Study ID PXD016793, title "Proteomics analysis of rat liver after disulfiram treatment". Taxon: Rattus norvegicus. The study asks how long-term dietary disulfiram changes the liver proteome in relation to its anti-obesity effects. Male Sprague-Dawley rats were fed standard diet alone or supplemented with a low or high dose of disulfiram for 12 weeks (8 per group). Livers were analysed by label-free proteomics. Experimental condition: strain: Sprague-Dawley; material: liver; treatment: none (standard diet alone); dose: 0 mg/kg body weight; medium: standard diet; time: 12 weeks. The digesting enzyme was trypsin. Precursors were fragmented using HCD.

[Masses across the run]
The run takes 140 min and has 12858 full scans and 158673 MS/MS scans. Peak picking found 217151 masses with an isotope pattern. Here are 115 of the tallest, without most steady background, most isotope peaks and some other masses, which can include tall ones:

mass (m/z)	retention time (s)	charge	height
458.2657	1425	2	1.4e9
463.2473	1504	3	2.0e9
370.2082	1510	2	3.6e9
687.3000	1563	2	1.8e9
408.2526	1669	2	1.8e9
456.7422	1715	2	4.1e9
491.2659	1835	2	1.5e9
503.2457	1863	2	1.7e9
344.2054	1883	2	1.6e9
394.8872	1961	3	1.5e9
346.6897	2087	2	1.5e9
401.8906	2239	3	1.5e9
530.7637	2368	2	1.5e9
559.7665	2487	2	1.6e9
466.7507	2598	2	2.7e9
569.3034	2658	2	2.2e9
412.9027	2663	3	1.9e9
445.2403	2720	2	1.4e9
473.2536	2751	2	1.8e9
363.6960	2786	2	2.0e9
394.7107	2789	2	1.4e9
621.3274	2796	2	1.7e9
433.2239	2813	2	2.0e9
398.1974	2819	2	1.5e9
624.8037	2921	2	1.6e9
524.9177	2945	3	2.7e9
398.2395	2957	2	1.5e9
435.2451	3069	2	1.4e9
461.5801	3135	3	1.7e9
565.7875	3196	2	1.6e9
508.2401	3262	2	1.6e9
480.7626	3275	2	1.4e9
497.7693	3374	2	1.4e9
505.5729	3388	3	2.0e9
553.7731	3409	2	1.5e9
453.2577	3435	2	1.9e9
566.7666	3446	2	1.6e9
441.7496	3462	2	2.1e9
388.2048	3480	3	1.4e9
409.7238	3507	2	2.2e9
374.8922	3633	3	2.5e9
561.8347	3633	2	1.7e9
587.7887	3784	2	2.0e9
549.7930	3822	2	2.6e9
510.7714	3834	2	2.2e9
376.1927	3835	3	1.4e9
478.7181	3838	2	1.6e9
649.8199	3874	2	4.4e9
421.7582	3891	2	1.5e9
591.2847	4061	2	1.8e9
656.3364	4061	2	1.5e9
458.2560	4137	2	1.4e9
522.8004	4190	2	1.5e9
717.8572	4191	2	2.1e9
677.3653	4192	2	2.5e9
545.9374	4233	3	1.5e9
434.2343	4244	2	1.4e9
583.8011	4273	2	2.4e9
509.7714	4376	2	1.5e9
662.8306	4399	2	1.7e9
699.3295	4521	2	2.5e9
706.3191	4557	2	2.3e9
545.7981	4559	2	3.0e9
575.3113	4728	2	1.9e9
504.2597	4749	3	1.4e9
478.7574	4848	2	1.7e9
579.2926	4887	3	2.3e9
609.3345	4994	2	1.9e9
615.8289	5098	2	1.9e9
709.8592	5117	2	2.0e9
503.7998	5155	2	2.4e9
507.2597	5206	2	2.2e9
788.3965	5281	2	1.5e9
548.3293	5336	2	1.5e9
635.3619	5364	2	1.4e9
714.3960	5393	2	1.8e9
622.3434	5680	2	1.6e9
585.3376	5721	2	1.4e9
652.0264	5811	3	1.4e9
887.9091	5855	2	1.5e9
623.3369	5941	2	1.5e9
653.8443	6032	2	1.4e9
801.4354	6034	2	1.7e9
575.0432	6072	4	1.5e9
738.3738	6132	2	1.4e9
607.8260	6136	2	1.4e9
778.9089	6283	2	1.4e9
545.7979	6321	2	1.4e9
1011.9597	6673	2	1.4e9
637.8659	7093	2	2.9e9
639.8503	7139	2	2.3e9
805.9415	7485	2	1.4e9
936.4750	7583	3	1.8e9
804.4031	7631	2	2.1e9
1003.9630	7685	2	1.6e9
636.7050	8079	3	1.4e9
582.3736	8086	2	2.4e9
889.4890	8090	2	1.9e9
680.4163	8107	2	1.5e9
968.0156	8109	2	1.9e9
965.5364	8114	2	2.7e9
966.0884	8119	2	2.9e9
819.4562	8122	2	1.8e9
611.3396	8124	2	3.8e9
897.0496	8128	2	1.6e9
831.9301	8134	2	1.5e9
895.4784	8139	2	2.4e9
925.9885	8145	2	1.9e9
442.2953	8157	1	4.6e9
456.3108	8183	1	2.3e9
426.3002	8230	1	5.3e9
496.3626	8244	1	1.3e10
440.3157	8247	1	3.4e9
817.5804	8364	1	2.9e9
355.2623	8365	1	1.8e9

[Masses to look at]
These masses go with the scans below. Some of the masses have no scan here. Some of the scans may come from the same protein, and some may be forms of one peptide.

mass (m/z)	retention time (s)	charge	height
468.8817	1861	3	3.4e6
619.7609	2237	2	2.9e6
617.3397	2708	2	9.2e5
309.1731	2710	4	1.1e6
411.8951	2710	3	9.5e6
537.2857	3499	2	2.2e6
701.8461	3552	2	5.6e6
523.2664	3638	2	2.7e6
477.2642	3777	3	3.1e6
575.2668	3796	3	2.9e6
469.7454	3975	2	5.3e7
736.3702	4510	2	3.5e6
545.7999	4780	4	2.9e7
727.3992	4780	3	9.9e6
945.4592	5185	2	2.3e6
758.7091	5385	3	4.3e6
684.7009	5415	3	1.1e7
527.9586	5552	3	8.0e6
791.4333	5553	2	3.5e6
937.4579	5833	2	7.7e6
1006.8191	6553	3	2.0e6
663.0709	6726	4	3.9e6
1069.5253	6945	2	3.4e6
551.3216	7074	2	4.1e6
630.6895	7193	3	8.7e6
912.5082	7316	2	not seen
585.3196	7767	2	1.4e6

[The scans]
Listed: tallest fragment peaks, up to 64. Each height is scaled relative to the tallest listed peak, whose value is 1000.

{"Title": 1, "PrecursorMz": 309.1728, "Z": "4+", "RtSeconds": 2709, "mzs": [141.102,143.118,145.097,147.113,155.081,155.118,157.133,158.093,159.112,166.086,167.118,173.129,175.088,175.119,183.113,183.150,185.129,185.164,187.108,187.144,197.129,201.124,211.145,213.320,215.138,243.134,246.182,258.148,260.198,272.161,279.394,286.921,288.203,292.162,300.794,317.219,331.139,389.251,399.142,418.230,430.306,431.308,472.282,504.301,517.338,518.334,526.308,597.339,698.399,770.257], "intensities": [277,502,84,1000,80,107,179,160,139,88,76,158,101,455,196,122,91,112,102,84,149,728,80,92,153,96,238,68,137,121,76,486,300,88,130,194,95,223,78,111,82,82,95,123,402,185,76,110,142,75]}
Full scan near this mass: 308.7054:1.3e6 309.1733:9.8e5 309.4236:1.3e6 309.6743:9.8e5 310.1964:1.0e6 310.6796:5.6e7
Peak labels: 175.119 (y1), 288.203 (y2), 389.251 (y3), 526.308 (y4), 698.399 (y6), 418.230 (y7++), 158.093 (y1-NH3), 201.124 (a2), 272.161 (a3)
Candidate: DLAVHTAHTLR
How sure: 99%
Runners-up: nothing close

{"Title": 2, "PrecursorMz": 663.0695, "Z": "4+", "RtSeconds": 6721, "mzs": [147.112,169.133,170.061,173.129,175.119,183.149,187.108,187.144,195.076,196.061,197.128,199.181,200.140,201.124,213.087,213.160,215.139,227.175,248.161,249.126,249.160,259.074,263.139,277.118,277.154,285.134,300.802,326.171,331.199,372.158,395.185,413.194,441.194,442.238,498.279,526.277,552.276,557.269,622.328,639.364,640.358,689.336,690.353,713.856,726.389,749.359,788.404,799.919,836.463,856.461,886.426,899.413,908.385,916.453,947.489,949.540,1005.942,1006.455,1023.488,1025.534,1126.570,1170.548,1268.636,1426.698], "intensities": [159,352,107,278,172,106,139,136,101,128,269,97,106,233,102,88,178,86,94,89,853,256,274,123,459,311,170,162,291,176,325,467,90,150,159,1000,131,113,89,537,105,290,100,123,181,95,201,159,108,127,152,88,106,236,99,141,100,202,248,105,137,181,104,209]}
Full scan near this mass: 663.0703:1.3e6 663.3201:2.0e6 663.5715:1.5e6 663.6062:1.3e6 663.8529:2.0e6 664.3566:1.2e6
Peak labels: 147.112 (y1), 248.161 (y2), 442.238 (y4), 557.269 (y5), 886.426 (y8), 1023.488 (y9), 1170.548 (y10), 1005.942 (y18++), 285.134 (b2), 413.194 (b3), 526.277 (b4), 639.364 (b5), 1006.455 (y9-NH3), 395.185 (b3-H2O), 622.328 (b5-NH3), 947.489 (b8-NH3), 498.279 (a4), 326.171 (internal PVE)
Candidate: HFQIIPVEDDGEVFHTLDDGHTK
How sure: 99%
Runners-up: nothing close
Probable second peptide in the scan: IYITLTGVHQVPAENVQVHFTER (4+, m/z 663.61): 175.119 (y1), 277.154 (b2), 552.276 (y4), 689.336 (y5), 788.404 (y6), 1426.698 (y12)

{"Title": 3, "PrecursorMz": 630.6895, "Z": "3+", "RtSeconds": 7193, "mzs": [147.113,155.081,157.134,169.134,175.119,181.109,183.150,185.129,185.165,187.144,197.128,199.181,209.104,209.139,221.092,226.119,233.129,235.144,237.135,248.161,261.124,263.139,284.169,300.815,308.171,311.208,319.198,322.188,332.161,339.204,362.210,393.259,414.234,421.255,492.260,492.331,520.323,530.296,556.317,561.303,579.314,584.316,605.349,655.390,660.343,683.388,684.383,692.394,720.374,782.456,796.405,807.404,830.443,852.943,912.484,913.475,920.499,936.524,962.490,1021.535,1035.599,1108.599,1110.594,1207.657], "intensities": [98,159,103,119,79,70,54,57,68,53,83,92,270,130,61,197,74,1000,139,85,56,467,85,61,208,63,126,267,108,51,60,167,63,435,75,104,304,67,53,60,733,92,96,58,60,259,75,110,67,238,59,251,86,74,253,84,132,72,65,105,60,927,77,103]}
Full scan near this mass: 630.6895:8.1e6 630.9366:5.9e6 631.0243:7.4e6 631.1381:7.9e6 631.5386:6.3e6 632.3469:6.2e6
Peak labels: 147.113 (y1), 248.161 (y2), 319.198 (y3), 579.314 (y5), 692.394 (y6), 912.484 (y8), 1108.599 (y10), 263.139 (b2), 362.210 (b3), 683.388 (b6), 782.456 (b7), 1035.599 (b10), 561.303 (y5-H2O), 235.144 (a2), 655.390 (a6), 157.134 (internal IA-CO), 169.134 (internal VP-CO), 181.109 (internal AH-CO), 185.129 (internal IA), 197.128 (internal VP), 209.104 (internal AH), 209.139 (internal HV-CO), 221.092 (internal GY), 233.129 (internal PY-CO), 237.135 (internal HV), 261.124 (internal PY), 308.171 (internal AHV), 322.188 (internal IAH), 332.161 (internal PYA), 421.255 (internal VIAH), 530.296 (internal PVGYL)
Candidate: VYVIAHVPVGYLPYATK
How sure: 99%
Runners-up: nothing close

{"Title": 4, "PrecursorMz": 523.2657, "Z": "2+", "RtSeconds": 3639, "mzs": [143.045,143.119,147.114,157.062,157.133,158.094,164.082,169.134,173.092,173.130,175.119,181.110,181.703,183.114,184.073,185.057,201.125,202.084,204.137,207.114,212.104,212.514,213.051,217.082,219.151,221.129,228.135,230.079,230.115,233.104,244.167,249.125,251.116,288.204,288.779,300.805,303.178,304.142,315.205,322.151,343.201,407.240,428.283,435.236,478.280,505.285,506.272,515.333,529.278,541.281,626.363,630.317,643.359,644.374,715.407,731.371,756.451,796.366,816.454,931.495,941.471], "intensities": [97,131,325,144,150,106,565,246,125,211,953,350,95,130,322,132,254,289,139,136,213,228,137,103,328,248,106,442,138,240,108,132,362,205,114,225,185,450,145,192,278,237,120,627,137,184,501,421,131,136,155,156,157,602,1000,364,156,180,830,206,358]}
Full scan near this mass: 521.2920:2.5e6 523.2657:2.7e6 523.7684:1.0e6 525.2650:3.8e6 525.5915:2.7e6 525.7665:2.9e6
Peak labels: 175.119 (y1), 288.204 (y2), 515.333 (y4), 644.374 (y5), 715.407 (y6), 816.454 (y7), 931.495 (y8), 230.079 (b2), 158.094 (y1-NH3), 626.363 (y5-H2O), 213.051 (b2-NH3), 202.084 (a2)
Candidate: NDTAENLLR
How sure: 99%
Runners-up: nothing close

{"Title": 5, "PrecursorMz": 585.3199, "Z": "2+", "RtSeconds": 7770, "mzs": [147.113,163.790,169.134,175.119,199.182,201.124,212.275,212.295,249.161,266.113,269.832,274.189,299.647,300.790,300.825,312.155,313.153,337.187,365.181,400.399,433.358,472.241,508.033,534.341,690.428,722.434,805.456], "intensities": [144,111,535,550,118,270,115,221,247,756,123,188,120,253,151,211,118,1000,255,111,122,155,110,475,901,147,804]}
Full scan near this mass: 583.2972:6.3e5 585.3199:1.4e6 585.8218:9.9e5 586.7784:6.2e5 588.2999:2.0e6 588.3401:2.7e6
Peak labels: 175.119 (y1), 274.189 (y2), 534.341 (y4), 690.428 (y6), 805.456 (y7), 266.113 (b3), 365.181 (b4), 337.187 (a4), 312.155 (internal PVD)
Candidate: [Gln->pyro-Glu]-QGPVDGVFLVR
How sure: 99%
Runners-up: nothing close

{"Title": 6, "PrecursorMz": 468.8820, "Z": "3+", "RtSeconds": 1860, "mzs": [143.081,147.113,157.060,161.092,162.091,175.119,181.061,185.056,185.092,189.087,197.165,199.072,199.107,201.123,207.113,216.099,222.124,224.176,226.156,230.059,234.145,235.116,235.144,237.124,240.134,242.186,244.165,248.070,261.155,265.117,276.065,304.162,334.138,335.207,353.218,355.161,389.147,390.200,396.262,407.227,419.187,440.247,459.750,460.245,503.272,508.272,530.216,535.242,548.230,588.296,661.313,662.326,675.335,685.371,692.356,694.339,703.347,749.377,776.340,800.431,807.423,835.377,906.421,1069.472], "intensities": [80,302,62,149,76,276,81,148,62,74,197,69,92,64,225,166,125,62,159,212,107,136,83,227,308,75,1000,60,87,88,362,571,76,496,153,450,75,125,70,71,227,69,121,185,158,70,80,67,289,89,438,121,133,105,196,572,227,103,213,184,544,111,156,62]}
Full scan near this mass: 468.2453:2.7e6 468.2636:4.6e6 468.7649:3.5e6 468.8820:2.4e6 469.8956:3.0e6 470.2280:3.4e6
Peak labels: 147.113 (y1), 261.155 (y2), 390.200 (y3), 835.377 (y7), 906.421 (y8), 1069.472 (y9), 535.242 (y9++), 207.113 (a2)
Candidate: FSTYASDKDENK
How sure: 90%
Runners-up: nothing close
Probable second peptide in the scan: C[Carbamidomethyl]DLEDER (2+, m/z 468.69): 175.119 (y1), 276.065 (b2), 304.162 (y2), 389.147 (b3), 419.187 (y3), 548.230 (y4), 661.313 (y5), 776.340 (y6)

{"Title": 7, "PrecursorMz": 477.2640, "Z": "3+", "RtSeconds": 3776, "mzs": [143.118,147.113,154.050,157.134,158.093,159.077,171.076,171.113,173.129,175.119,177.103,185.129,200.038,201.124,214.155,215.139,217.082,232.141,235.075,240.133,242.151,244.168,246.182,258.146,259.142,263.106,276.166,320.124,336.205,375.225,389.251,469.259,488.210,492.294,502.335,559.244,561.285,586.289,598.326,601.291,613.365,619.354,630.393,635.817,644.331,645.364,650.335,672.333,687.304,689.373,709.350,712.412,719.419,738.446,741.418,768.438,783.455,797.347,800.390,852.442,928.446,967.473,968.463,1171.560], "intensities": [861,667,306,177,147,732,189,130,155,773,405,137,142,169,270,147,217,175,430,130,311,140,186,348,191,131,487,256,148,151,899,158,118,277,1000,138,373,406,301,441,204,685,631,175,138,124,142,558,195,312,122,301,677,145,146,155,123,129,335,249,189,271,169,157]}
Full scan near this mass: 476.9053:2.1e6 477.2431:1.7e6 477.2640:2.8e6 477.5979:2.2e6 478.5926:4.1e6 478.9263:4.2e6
Peak labels: 175.119 (y1), 276.166 (y2), 389.251 (y3), 502.335 (y4), 630.393 (y5), 201.124 (b2), 601.291 (b5), 672.333 (b6), 800.390 (b7), 928.446 (b8), 158.093 (y1-NH3), 259.142 (y2-NH3), 613.365 (y5-NH3), 741.418 (y6-NH3), 650.335 (y11-NH3++), 173.129 (a2), 488.210 (internal SRDE)
Candidate: ISRDEAQQLITR
How sure: 99%
Runners-up: nothing close
Probable second peptide in the scan: SAVGFDYKGEVEK (3+, m/z 476.91): 147.113 (y1), 159.077 (b2), 258.146 (b3), 375.225 (y3), 561.285 (y5), 852.442 (y7), 967.473 (y8), 1171.560 (y10)

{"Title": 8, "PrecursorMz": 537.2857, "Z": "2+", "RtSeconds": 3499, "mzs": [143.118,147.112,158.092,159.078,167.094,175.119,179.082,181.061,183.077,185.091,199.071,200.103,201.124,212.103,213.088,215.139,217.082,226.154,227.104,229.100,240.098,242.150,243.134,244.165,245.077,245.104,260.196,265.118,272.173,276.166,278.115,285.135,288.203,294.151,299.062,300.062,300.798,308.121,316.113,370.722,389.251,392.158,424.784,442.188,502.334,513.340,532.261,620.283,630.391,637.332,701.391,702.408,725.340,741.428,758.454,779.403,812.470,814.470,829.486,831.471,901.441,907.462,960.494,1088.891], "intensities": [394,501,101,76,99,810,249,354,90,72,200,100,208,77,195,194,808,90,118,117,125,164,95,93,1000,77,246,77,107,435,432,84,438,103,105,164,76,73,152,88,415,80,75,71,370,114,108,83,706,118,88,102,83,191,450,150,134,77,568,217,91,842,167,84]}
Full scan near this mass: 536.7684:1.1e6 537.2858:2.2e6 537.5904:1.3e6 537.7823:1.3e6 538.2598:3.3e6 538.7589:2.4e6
Against scan 7, the neutral mass is about 356.21 Da lighter. The peaks in common include scan 7's y1, y2, y3, y4 and y5. Moved by the same mass: scan 7's b5 to 245.077 (b2 here), b6 to 316.113 (b3 here).
Peak labels: 175.119 (y1), 276.166 (y2), 389.251 (y3), 502.334 (y4), 630.391 (y5), 758.454 (y6), 829.486 (y7), 245.077 (b2), 316.113 (b3), 158.092 (y1-NH3), 741.428 (y6-NH3), 370.722 (y6-H2O++), 812.470 (y7-NH3), 217.082 (a2), 200.103 (internal AQ), 215.139 (internal IT), 242.150 (internal QL)
Candidate: DEAQQLITR
How sure: 99%
Runners-up: nothing close

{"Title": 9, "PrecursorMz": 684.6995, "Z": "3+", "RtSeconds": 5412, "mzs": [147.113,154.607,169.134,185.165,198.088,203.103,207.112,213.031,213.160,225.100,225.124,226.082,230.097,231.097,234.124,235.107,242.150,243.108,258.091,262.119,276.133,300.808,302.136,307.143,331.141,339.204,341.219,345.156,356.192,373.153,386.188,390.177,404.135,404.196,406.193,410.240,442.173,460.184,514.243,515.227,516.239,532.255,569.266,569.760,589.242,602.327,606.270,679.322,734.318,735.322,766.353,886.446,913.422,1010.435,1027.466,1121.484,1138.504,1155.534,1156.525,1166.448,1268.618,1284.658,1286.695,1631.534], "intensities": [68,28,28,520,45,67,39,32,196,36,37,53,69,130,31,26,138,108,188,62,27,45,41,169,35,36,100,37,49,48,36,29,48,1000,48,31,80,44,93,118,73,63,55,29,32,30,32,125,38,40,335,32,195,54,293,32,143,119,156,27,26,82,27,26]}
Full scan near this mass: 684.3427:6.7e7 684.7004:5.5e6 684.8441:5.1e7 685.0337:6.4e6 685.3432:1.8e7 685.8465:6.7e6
Peak labels: 147.113 (y1), 886.446 (y8), 1284.658 (y12), 231.097 (b2), 302.136 (b3), 203.103 (a2)
Candidate: TEAPVAAKPLTSPLDDAEVK
How sure: 40%
Runners-up: nothing close
Probable second peptide in the scan: VLQNFSFQPC[Carbamidomethyl]K (2+, m/z 684.34): 213.160 (b2), 307.143 (y2), 341.219 (b3), 404.196 (y3), 532.255 (y4), 602.327 (b5), 679.322 (y5), 766.353 (y6), 913.422 (y7), 1027.466 (y8)

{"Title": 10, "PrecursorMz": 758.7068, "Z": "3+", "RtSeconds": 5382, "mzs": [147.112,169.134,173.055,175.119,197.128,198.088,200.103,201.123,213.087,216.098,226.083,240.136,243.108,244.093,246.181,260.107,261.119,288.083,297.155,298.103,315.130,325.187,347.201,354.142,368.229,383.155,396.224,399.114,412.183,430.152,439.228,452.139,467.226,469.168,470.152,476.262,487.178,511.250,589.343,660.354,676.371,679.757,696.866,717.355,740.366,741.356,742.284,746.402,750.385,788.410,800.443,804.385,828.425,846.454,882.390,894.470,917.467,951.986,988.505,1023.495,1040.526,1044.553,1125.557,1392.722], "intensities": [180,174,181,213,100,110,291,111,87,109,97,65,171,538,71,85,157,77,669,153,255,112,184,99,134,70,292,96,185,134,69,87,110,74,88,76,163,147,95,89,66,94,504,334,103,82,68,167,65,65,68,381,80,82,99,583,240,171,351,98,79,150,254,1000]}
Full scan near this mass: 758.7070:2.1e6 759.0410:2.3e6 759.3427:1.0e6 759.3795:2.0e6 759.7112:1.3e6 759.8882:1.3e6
Peak labels: 175.119 (y1), 347.201 (y3), 717.355 (y7), 804.385 (y8), 917.467 (y9), 988.505 (y10), 1125.557 (y11), 1392.722 (y14), 696.866 (y14++), 746.402 (y15++), 894.470 (y18++), 951.986 (y19++), 173.055 (b2), 244.093 (b3), 487.178 (b5), 882.390 (b9), 226.083 (b3-H2O), 354.142 (b4-H2O), 469.168 (b5-H2O), 470.152 (b5-NH3), 216.098 (a3), 169.134 (internal VP-CO), 197.128 (internal VP), 200.103 (internal AQ), 201.123 (internal LS), 213.087 (internal DP), 297.155 (internal PAQ), 315.130 (internal DAQ), 325.187 (internal QVP), 396.224 (internal PAQV), 412.183 (internal AQDP), 476.262 (internal PGLHA), 589.343 (internal PGLHAL)
Candidate: GDAQDPAQVPGLHALSPASDATR
How sure: 99%
Runners-up: nothing close

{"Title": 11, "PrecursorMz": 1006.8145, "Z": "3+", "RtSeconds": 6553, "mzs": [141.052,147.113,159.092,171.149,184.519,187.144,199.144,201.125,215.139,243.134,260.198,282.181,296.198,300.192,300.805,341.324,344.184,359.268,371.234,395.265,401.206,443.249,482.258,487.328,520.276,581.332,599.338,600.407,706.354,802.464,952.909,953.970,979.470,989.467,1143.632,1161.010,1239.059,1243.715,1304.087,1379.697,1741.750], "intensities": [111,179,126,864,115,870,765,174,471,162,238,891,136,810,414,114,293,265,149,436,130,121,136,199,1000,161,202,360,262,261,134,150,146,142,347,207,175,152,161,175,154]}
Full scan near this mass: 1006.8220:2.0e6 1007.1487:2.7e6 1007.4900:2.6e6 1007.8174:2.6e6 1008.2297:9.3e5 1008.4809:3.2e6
Peak labels: 147.113 (y1), 260.198 (y2), 359.268 (y3), 487.328 (y4), 600.407 (y5), 802.464 (y7), 1143.632 (y10), 1161.010 (y20++), 1239.059 (y22++), 199.144 (b2), 300.192 (b3), 599.338 (b6), 282.181 (b3-H2O), 395.265 (b4-H2O), 581.332 (b6-H2O), 171.149 (a2), 187.144 (internal TI-CO), 215.139 (internal TI), 243.134 (internal IE), 401.206 (internal TIEG), 443.249 (internal VTIE)
Candidate: VVTIEGVDSNM[Oxidation]C[Carbamidomethyl]C[Carbamidomethyl]GTHVNNLSDLQVIK
How sure: 90%
Runners-up: nothing close

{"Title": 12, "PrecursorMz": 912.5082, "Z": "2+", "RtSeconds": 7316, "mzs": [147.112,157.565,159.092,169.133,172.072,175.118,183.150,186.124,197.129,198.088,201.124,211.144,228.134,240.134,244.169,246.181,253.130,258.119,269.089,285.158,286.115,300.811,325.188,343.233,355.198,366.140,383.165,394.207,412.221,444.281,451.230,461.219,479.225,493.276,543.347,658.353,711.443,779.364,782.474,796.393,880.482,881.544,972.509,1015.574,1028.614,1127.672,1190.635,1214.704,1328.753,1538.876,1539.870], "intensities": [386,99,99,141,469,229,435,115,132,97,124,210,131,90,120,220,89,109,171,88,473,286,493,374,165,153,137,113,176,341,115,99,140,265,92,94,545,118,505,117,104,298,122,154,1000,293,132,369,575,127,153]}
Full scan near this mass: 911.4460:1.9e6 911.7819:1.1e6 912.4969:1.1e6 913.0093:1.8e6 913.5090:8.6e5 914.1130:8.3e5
Peak labels: 147.112 (y1), 246.181 (y2), 343.233 (y3), 444.281 (y4), 543.347 (y5), 711.443 (y7), 782.474 (y8), 881.544 (y9), 1028.614 (y10), 1127.672 (y11), 1214.704 (y12), 1328.753 (y13), 1538.876 (y15), 172.072 (b2), 286.115 (b3), 383.165 (b4), 796.393 (b8), 269.089 (b3-NH3), 366.140 (b4-NH3), 479.225 (b5-NH3), 779.364 (b8-NH3), 258.119 (a3), 169.133 (internal PV-CO), 183.150 (internal PI-CO), 197.129 (internal PV), 201.124 (internal VT), 211.144 (internal PI), 228.134 (internal IN), 240.134 (internal APA), 325.188 (internal NPI), 412.221 (internal PINS), 658.353 (internal PINSVF), 1539.870 (y15 iso1)
Candidate: NGNPINSVFVAPAVTPVK
How sure: 99%
Runners-up: nothing close

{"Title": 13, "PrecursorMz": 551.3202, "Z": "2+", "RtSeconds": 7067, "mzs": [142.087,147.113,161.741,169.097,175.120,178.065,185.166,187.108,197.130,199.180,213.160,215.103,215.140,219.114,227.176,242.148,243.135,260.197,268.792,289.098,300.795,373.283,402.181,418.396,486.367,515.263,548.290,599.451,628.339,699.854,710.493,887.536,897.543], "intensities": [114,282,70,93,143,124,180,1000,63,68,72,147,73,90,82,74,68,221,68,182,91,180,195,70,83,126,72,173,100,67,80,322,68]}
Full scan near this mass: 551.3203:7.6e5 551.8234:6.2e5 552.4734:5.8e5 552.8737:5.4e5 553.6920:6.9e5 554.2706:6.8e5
Peak labels: 147.113 (y1), 260.197 (y2), 373.283 (y3), 486.367 (y4), 599.451 (y5), 887.536 (y7), 215.103 (b2), 710.493 (y6-NH3), 187.108 (a2), 199.180 (internal LL-CO), 227.176 (internal LL), 289.098 (internal C[Carbamidomethyl]Q), 402.181 (internal C[Carbamidomethyl]QL), 515.263 (internal C[Carbamidomethyl]QLL)
Candidate: DVC[Carbamidomethyl]QLLILK
How sure: 99%
Runners-up: nothing close

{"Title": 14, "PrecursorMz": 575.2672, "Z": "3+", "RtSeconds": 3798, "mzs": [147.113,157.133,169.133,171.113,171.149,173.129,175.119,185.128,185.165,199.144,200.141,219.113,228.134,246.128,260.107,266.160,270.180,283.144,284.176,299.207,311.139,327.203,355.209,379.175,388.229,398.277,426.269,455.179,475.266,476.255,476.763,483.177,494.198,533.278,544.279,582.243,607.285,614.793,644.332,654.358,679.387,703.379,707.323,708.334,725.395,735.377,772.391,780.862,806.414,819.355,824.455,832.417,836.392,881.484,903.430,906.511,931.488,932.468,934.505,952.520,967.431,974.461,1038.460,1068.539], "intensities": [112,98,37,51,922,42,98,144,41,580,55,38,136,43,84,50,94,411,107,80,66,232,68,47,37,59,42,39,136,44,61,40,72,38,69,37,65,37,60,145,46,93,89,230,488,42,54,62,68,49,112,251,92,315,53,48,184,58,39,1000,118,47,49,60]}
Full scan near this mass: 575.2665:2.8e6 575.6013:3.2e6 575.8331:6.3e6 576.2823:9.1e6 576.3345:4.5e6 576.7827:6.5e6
Peak labels: 175.119 (y1), 388.229 (y4), 475.266 (y5), 703.379 (y7), 832.417 (y8), 931.488 (y9), 1068.539 (y10), 614.793 (y11++), 707.323 (y13++), 780.862 (y14++), 311.139 (b2), 283.144 (a2)
Candidate: YFANC[Carbamidomethyl]HVEEVSAAAR
How sure: 99%
Runners-up: nothing close

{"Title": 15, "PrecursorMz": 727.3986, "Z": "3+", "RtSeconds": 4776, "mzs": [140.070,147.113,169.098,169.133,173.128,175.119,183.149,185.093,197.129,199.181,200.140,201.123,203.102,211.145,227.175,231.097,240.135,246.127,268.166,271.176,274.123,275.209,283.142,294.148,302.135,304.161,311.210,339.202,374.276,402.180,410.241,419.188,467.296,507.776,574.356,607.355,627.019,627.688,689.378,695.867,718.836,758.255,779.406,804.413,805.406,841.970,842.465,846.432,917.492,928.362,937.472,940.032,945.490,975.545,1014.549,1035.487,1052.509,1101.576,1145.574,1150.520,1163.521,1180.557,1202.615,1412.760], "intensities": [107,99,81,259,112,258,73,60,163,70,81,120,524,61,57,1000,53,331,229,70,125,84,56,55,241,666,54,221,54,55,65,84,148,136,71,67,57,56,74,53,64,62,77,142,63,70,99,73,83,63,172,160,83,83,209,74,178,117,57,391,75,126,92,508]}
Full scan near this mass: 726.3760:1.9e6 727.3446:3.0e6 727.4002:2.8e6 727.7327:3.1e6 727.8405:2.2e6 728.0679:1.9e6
Peak labels: 147.113 (y1), 275.209 (y2), 374.276 (y3), 574.356 (y5), 689.378 (y6), 804.413 (y7), 917.492 (y8), 1014.549 (y9), 507.776 (y9++), 1101.576 (y10), 1202.615 (y11), 1412.760 (y13), 841.970 (y16++), 940.032 (y18++), 627.019 (y18+++), 975.545 (y19++), 231.097 (b2), 302.135 (b3), 203.102 (a2), 169.098 (internal AP), 169.133 (internal PV-CO), 183.149 (internal PL-CO), 185.093 (internal SP), 197.129 (internal PV), 200.140 (internal AK), 211.145 (internal PL), 268.166 (internal APV), 271.176 (internal AAK), 339.202 (internal APVA), 467.296 (internal PVAAK), 842.465 (y16++ iso1)
Candidate: TEAPVAAKPLTSPLDDAEVKK
How sure: 99%
Runners-up: nothing close

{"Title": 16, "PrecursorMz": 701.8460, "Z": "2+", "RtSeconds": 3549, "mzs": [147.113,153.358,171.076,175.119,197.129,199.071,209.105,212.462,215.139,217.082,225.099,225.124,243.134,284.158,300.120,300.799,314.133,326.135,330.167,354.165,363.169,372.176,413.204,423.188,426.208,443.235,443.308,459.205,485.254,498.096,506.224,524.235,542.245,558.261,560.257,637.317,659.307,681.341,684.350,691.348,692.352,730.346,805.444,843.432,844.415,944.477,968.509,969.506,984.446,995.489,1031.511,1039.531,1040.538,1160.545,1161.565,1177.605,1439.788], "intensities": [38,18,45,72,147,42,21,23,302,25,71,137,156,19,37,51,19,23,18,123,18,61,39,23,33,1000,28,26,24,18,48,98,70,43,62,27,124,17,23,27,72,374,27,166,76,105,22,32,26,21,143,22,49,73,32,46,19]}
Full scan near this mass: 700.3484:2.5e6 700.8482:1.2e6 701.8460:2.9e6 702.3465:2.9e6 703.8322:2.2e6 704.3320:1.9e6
Peak labels: 175.119 (y1), 443.235 (y4), 558.261 (y5), 659.307 (y6), 730.346 (y7), 843.432 (y8), 944.477 (y9), 1031.511 (y10), 1160.545 (y11), 637.317 (y12++), 243.134 (b2), 372.176 (b3), 459.205 (b4), 560.257 (b5), 426.208 (y4-NH3), 225.124 (b2-H2O), 354.165 (b3-H2O), 542.245 (b5-H2O), 215.139 (a2), 199.071 (internal ES-H2O), 217.082 (internal ES), 314.133 (internal TDP), 330.167 (internal LES)
Candidate: ELESTIATDPGNR
How sure: 99%
Runners-up: nothing close

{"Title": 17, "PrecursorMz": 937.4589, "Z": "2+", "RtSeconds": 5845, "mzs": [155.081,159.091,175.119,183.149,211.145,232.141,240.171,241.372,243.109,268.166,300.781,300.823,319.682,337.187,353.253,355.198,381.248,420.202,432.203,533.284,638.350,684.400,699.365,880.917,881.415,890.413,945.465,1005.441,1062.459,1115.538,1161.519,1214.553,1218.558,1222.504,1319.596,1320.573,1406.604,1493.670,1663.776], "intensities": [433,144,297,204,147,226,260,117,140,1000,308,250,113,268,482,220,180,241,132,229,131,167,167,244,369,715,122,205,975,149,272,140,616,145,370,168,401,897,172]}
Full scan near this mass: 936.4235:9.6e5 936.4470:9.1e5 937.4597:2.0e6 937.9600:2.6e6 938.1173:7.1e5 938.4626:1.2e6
Peak labels: 175.119 (y1), 232.141 (y2), 420.202 (y4), 533.284 (y5), 890.413 (y9), 1005.441 (y10), 1062.459 (y11), 1161.519 (y12), 1218.558 (y13), 1319.596 (y14), 1493.670 (y16), 1663.776 (y18), 880.917 (y19++), 211.145 (b2), 268.166 (b3), 381.248 (b4), 638.350 (b7-H2O), 183.149 (a2), 240.171 (a3), 353.253 (a4), 155.081 (internal PG), 355.198 (internal PGIS), 881.415 (y19++ iso1)
Candidate: IPGISSTGVGDGGNELGMGR
How sure: 99%
Runners-up: nothing close

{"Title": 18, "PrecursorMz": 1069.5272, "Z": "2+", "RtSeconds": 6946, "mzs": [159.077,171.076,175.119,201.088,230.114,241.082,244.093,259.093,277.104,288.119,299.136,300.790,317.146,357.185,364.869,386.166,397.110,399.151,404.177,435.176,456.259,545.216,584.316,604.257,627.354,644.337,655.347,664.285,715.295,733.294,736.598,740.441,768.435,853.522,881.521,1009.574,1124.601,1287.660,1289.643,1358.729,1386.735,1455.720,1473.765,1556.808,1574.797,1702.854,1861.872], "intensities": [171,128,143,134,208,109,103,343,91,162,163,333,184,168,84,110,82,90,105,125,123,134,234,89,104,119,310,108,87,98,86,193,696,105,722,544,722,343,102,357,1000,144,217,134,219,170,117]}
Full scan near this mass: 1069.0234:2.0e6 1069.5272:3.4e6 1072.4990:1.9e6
Peak labels: 277.104 (y2), 435.176 (y4), 664.285 (y6), 357.185 (b3), 456.259 (b4), 584.316 (b5), 655.347 (b6), 768.435 (b7), 881.521 (b8), 1009.574 (b9), 1124.601 (b10), 1287.660 (b11), 644.337 (b11++), 1386.735 (b12), 1473.765 (b13), 1574.797 (b14), 1702.854 (b15), 259.093 (y2-H2O), 545.216 (y5-H2O), 733.294 (y7-H2O), 1556.808 (b14-H2O), 627.354 (a6), 740.441 (a7), 853.522 (a8), 159.077 (internal SA), 201.088 (internal AE), 230.114 (internal TQ), 244.093 (internal QD), 288.119 (internal SAE), 299.136 (internal STQ-H2O), 317.146 (internal STQ), 404.177 (internal STQS)
Candidate: RAEVQALLQDYVSTQSAEE via the M+1 peak
How sure: 99%
Runners-up: nothing close

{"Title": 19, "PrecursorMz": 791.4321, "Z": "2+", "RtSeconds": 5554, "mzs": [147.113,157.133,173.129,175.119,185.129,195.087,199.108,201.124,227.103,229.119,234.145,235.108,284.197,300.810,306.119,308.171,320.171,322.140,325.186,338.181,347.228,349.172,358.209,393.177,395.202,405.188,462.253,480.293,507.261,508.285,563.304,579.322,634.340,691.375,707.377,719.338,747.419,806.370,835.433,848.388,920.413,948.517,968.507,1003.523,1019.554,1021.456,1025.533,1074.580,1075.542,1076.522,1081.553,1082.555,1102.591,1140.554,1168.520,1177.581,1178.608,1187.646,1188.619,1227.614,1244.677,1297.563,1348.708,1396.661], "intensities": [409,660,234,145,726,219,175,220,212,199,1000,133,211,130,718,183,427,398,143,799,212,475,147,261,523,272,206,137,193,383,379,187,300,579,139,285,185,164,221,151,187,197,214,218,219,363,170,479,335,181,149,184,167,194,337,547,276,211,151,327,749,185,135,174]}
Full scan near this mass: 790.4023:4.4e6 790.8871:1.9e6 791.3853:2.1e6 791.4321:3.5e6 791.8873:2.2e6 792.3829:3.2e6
Peak labels: 147.113 (y1), 234.145 (y2), 349.172 (y3), 462.253 (y4), 563.304 (y5), 634.340 (y6), 747.419 (y7), 1003.523 (y9), 1074.580 (y10), 1187.646 (y11), 1244.677 (y12), 691.375 (y13++), 201.124 (b2), 338.181 (b3), 395.202 (b4), 508.285 (b5), 579.322 (b6), 707.377 (b7), 835.433 (b8), 948.517 (b9), 1019.554 (b10), 1348.708 (b13), 320.171 (b3-H2O), 1102.591 (b11-H2O), 173.129 (a2), 480.293 (a5), 195.087 (internal HG), 229.119 (internal ID), 308.171 (internal LHG)
Candidate: SLHGLAQQLATIDSK
How sure: 99%
Runners-up: nothing close
Probable second peptide in the scan: ALVEFTNSPDC[Carbamidomethyl]LSK (2+, m/z 790.89): 185.129 (b2), 284.197 (b3), 347.228 (y3), 507.261 (y4), 719.338 (y6), 806.370 (y7), 920.413 (y8), 1021.456 (y9), 1168.520 (y10), 1297.563 (y11)

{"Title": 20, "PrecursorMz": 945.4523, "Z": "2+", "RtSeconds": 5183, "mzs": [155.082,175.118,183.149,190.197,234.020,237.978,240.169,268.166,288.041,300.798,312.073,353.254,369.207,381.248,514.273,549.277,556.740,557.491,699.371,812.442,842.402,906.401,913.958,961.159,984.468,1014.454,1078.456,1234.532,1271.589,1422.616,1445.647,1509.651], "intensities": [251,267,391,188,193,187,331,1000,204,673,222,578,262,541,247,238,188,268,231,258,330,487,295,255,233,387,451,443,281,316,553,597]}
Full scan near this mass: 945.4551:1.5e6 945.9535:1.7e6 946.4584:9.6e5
Compared with scan 17, the neutral mass is about 15.99 Da heavier. Shared peaks include scan 17's b3, b4 and y1. Shifted by that mass: scan 17's y5 to 549.277, y9 to 906.401, y11 to 1078.456, y13 to 1234.532, y16 to 1509.651.
Peak labels: 175.118 (y1), 549.277 (y5), 906.401 (y9), 1078.456 (y11), 1234.532 (y13), 1422.616 (y15), 1509.651 (y16), 268.166 (b3), 381.248 (b4), 812.442 (b9), 842.402 (y9-CH4SO), 1014.454 (y11-CH4SO), 1271.589 (y14-CH4SO), 1445.647 (y16-CH4SO), 183.149 (a2), 240.169 (a3), 353.254 (a4), 155.082 (internal PG)
Candidate: IPGISSTGVGDGGNELGM[Oxidation]GR
How sure: 90%
Runners-up: nothing close

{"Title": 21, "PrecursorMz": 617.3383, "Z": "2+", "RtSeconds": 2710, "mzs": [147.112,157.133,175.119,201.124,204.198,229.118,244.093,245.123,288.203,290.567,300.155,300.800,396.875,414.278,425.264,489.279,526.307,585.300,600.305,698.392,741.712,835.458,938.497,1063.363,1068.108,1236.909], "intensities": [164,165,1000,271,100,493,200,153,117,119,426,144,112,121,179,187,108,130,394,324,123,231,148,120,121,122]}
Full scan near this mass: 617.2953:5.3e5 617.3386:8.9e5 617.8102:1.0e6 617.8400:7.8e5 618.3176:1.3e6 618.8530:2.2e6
Same neutral mass as scan 1, in a different charge state and at about the same time. Recurring here: scan 1's y1, y2, y4 and y6.
Peak labels: 175.119 (y1), 288.203 (y2), 526.307 (y4), 698.392 (y6), 835.458 (y7), 229.118 (b2), 300.155 (b3), 201.124 (a2)
Candidate: DLAVHTAHTLR
How sure: 99%
Runners-up: nothing close

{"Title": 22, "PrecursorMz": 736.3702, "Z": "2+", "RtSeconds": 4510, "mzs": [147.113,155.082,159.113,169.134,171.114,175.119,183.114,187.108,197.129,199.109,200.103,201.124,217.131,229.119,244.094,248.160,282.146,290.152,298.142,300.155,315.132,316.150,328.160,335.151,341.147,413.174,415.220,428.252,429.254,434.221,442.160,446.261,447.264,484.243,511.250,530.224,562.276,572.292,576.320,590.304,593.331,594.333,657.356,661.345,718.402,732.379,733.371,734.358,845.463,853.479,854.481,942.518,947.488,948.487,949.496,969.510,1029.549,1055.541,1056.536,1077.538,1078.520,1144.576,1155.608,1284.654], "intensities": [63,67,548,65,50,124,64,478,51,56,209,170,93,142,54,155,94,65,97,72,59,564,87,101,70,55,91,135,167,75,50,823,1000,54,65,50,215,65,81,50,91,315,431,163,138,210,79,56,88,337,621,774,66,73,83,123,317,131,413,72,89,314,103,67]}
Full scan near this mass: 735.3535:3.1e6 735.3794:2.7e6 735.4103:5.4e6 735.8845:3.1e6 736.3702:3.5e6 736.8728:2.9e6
Peak labels: 175.119 (y1), 335.151 (y2), 434.221 (y3), 562.276 (y4), 661.345 (y5), 732.379 (y6), 845.463 (y7), 942.518 (y8), 1029.549 (y9), 1144.576 (y10), 200.103 (b3), 328.160 (b4), 530.224 (b6), 315.132 (internal AQD)
Candidate: AGAQDSPLAVQVC[Carbamidomethyl]R
How sure: 99%
Runners-up: nothing close

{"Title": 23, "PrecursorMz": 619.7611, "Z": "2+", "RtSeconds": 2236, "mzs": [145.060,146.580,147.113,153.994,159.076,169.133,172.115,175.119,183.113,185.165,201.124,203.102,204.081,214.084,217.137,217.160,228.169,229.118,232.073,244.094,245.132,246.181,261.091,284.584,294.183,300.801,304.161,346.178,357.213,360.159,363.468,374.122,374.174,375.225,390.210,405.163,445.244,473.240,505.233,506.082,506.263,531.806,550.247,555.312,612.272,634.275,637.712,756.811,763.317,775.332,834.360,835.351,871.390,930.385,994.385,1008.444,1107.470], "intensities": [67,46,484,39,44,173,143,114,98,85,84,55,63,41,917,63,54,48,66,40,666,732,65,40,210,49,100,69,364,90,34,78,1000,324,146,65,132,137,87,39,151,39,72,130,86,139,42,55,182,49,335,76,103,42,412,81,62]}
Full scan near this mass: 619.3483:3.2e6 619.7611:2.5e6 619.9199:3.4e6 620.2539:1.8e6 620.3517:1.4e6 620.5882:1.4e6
Peak labels: 175.119 (y1), 390.210 (y3), 505.233 (y4), 634.275 (y5), 763.317 (y6), 834.360 (y7), 994.385 (y8), 1107.470 (y9), 245.132 (b2), 405.163 (b3), 217.137 (a2)
Candidate: MLC[Carbamidomethyl]AEEDQSR
How sure: 99%
Runners-up: nothing close

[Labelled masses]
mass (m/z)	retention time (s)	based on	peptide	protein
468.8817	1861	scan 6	FSTYASDKDENK	Zc3h15
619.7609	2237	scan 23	MLC[Carbamidomethyl]AEEDQSR	Grb14
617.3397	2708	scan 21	DLAVHTAHTLR	Aarsd1
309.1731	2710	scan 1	DLAVHTAHTLR	Aarsd1
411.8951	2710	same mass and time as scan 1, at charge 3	DLAVHTAHTLR	Aarsd1
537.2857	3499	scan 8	DEAQQLITR	Grb14
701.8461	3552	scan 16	ELESTIATDPGNR	Dglucy
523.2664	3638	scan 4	NDTAENLLR	Isyna1
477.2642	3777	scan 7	ISRDEAQQLITR	Grb14
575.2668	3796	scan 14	YFANC[Carbamidomethyl]HVEEVSAAAR	Dhrs13
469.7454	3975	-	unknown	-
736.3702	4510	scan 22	AGAQDSPLAVQVC[Carbamidomethyl]R	Grb14
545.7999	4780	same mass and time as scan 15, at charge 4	TEAPVAAKPLTSPLDDAEVKK	Vapb
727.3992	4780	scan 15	TEAPVAAKPLTSPLDDAEVKK	Vapb
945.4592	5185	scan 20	IPGISSTGVGDGGNELGM[Oxidation]GR	Dglucy
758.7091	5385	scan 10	GDAQDPAQVPGLHALSPASDATR	Grb14
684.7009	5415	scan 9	TEAPVAAKPLTSPLDDAEVK (only a guess)	Vapb, if the peptide is right
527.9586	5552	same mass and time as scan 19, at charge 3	SLHGLAQQLATIDSK	Smpdl3a
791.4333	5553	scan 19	SLHGLAQQLATIDSK	Smpdl3a
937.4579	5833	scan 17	IPGISSTGVGDGGNELGMGR	Dglucy
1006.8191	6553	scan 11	VVTIEGVDSNM[Oxidation]C[Carbamidomethyl]C[Carbamidomethyl]GTHVNNLSDLQVIK	Aarsd1
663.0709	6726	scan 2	HFQIIPVEDDGEVFHTLDDGHTK	Grb14
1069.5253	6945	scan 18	RAEVQALLQDYVSTQSAEE via the M+1 peak	Aarsd1
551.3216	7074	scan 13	DVC[Carbamidomethyl]QLLILK	Grb14
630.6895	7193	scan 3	VYVIAHVPVGYLPYATK	Smpdl3a
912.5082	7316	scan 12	NGNPINSVFVAPAVTPVK	Smpdl3a
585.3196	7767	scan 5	[Gln->pyro-Glu]-QGPVDGVFLVR	Grb14

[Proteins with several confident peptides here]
- Scans 1, 11, 18 and 21: 3 peptides of Alanyl-tRNA editing protein Aarsd1 (Aarsd1, Q5XI97). These scans cover residues 198-224, 295-305 and 394-412 of its 412 residues.
- Scans 2, 5, 7, 8, 10, 13, 22 and 23: 8 peptides of Growth factor receptor-bound protein 14 (Grb14, O88900). These scans cover residues 15-28, 34-56, 130-138, 319-328, 442-464 and 485-507 of its 538 residues.
- Scans 3, 12 and 19: 3 peptides of Cyclic GMP-AMP phosphodiesterase SMPDL3A (Smpdl3a, Q641Z7). These scans cover residues 244-260, 303-320 and 384-398 of its 445 residues.
- Scans 16, 17 and 20: 2 peptides of D-glutamate cyclase, mitochondrial (Dglucy, D4A9W3). These scans cover residues 313-325 and 486-505 of its 632 residues.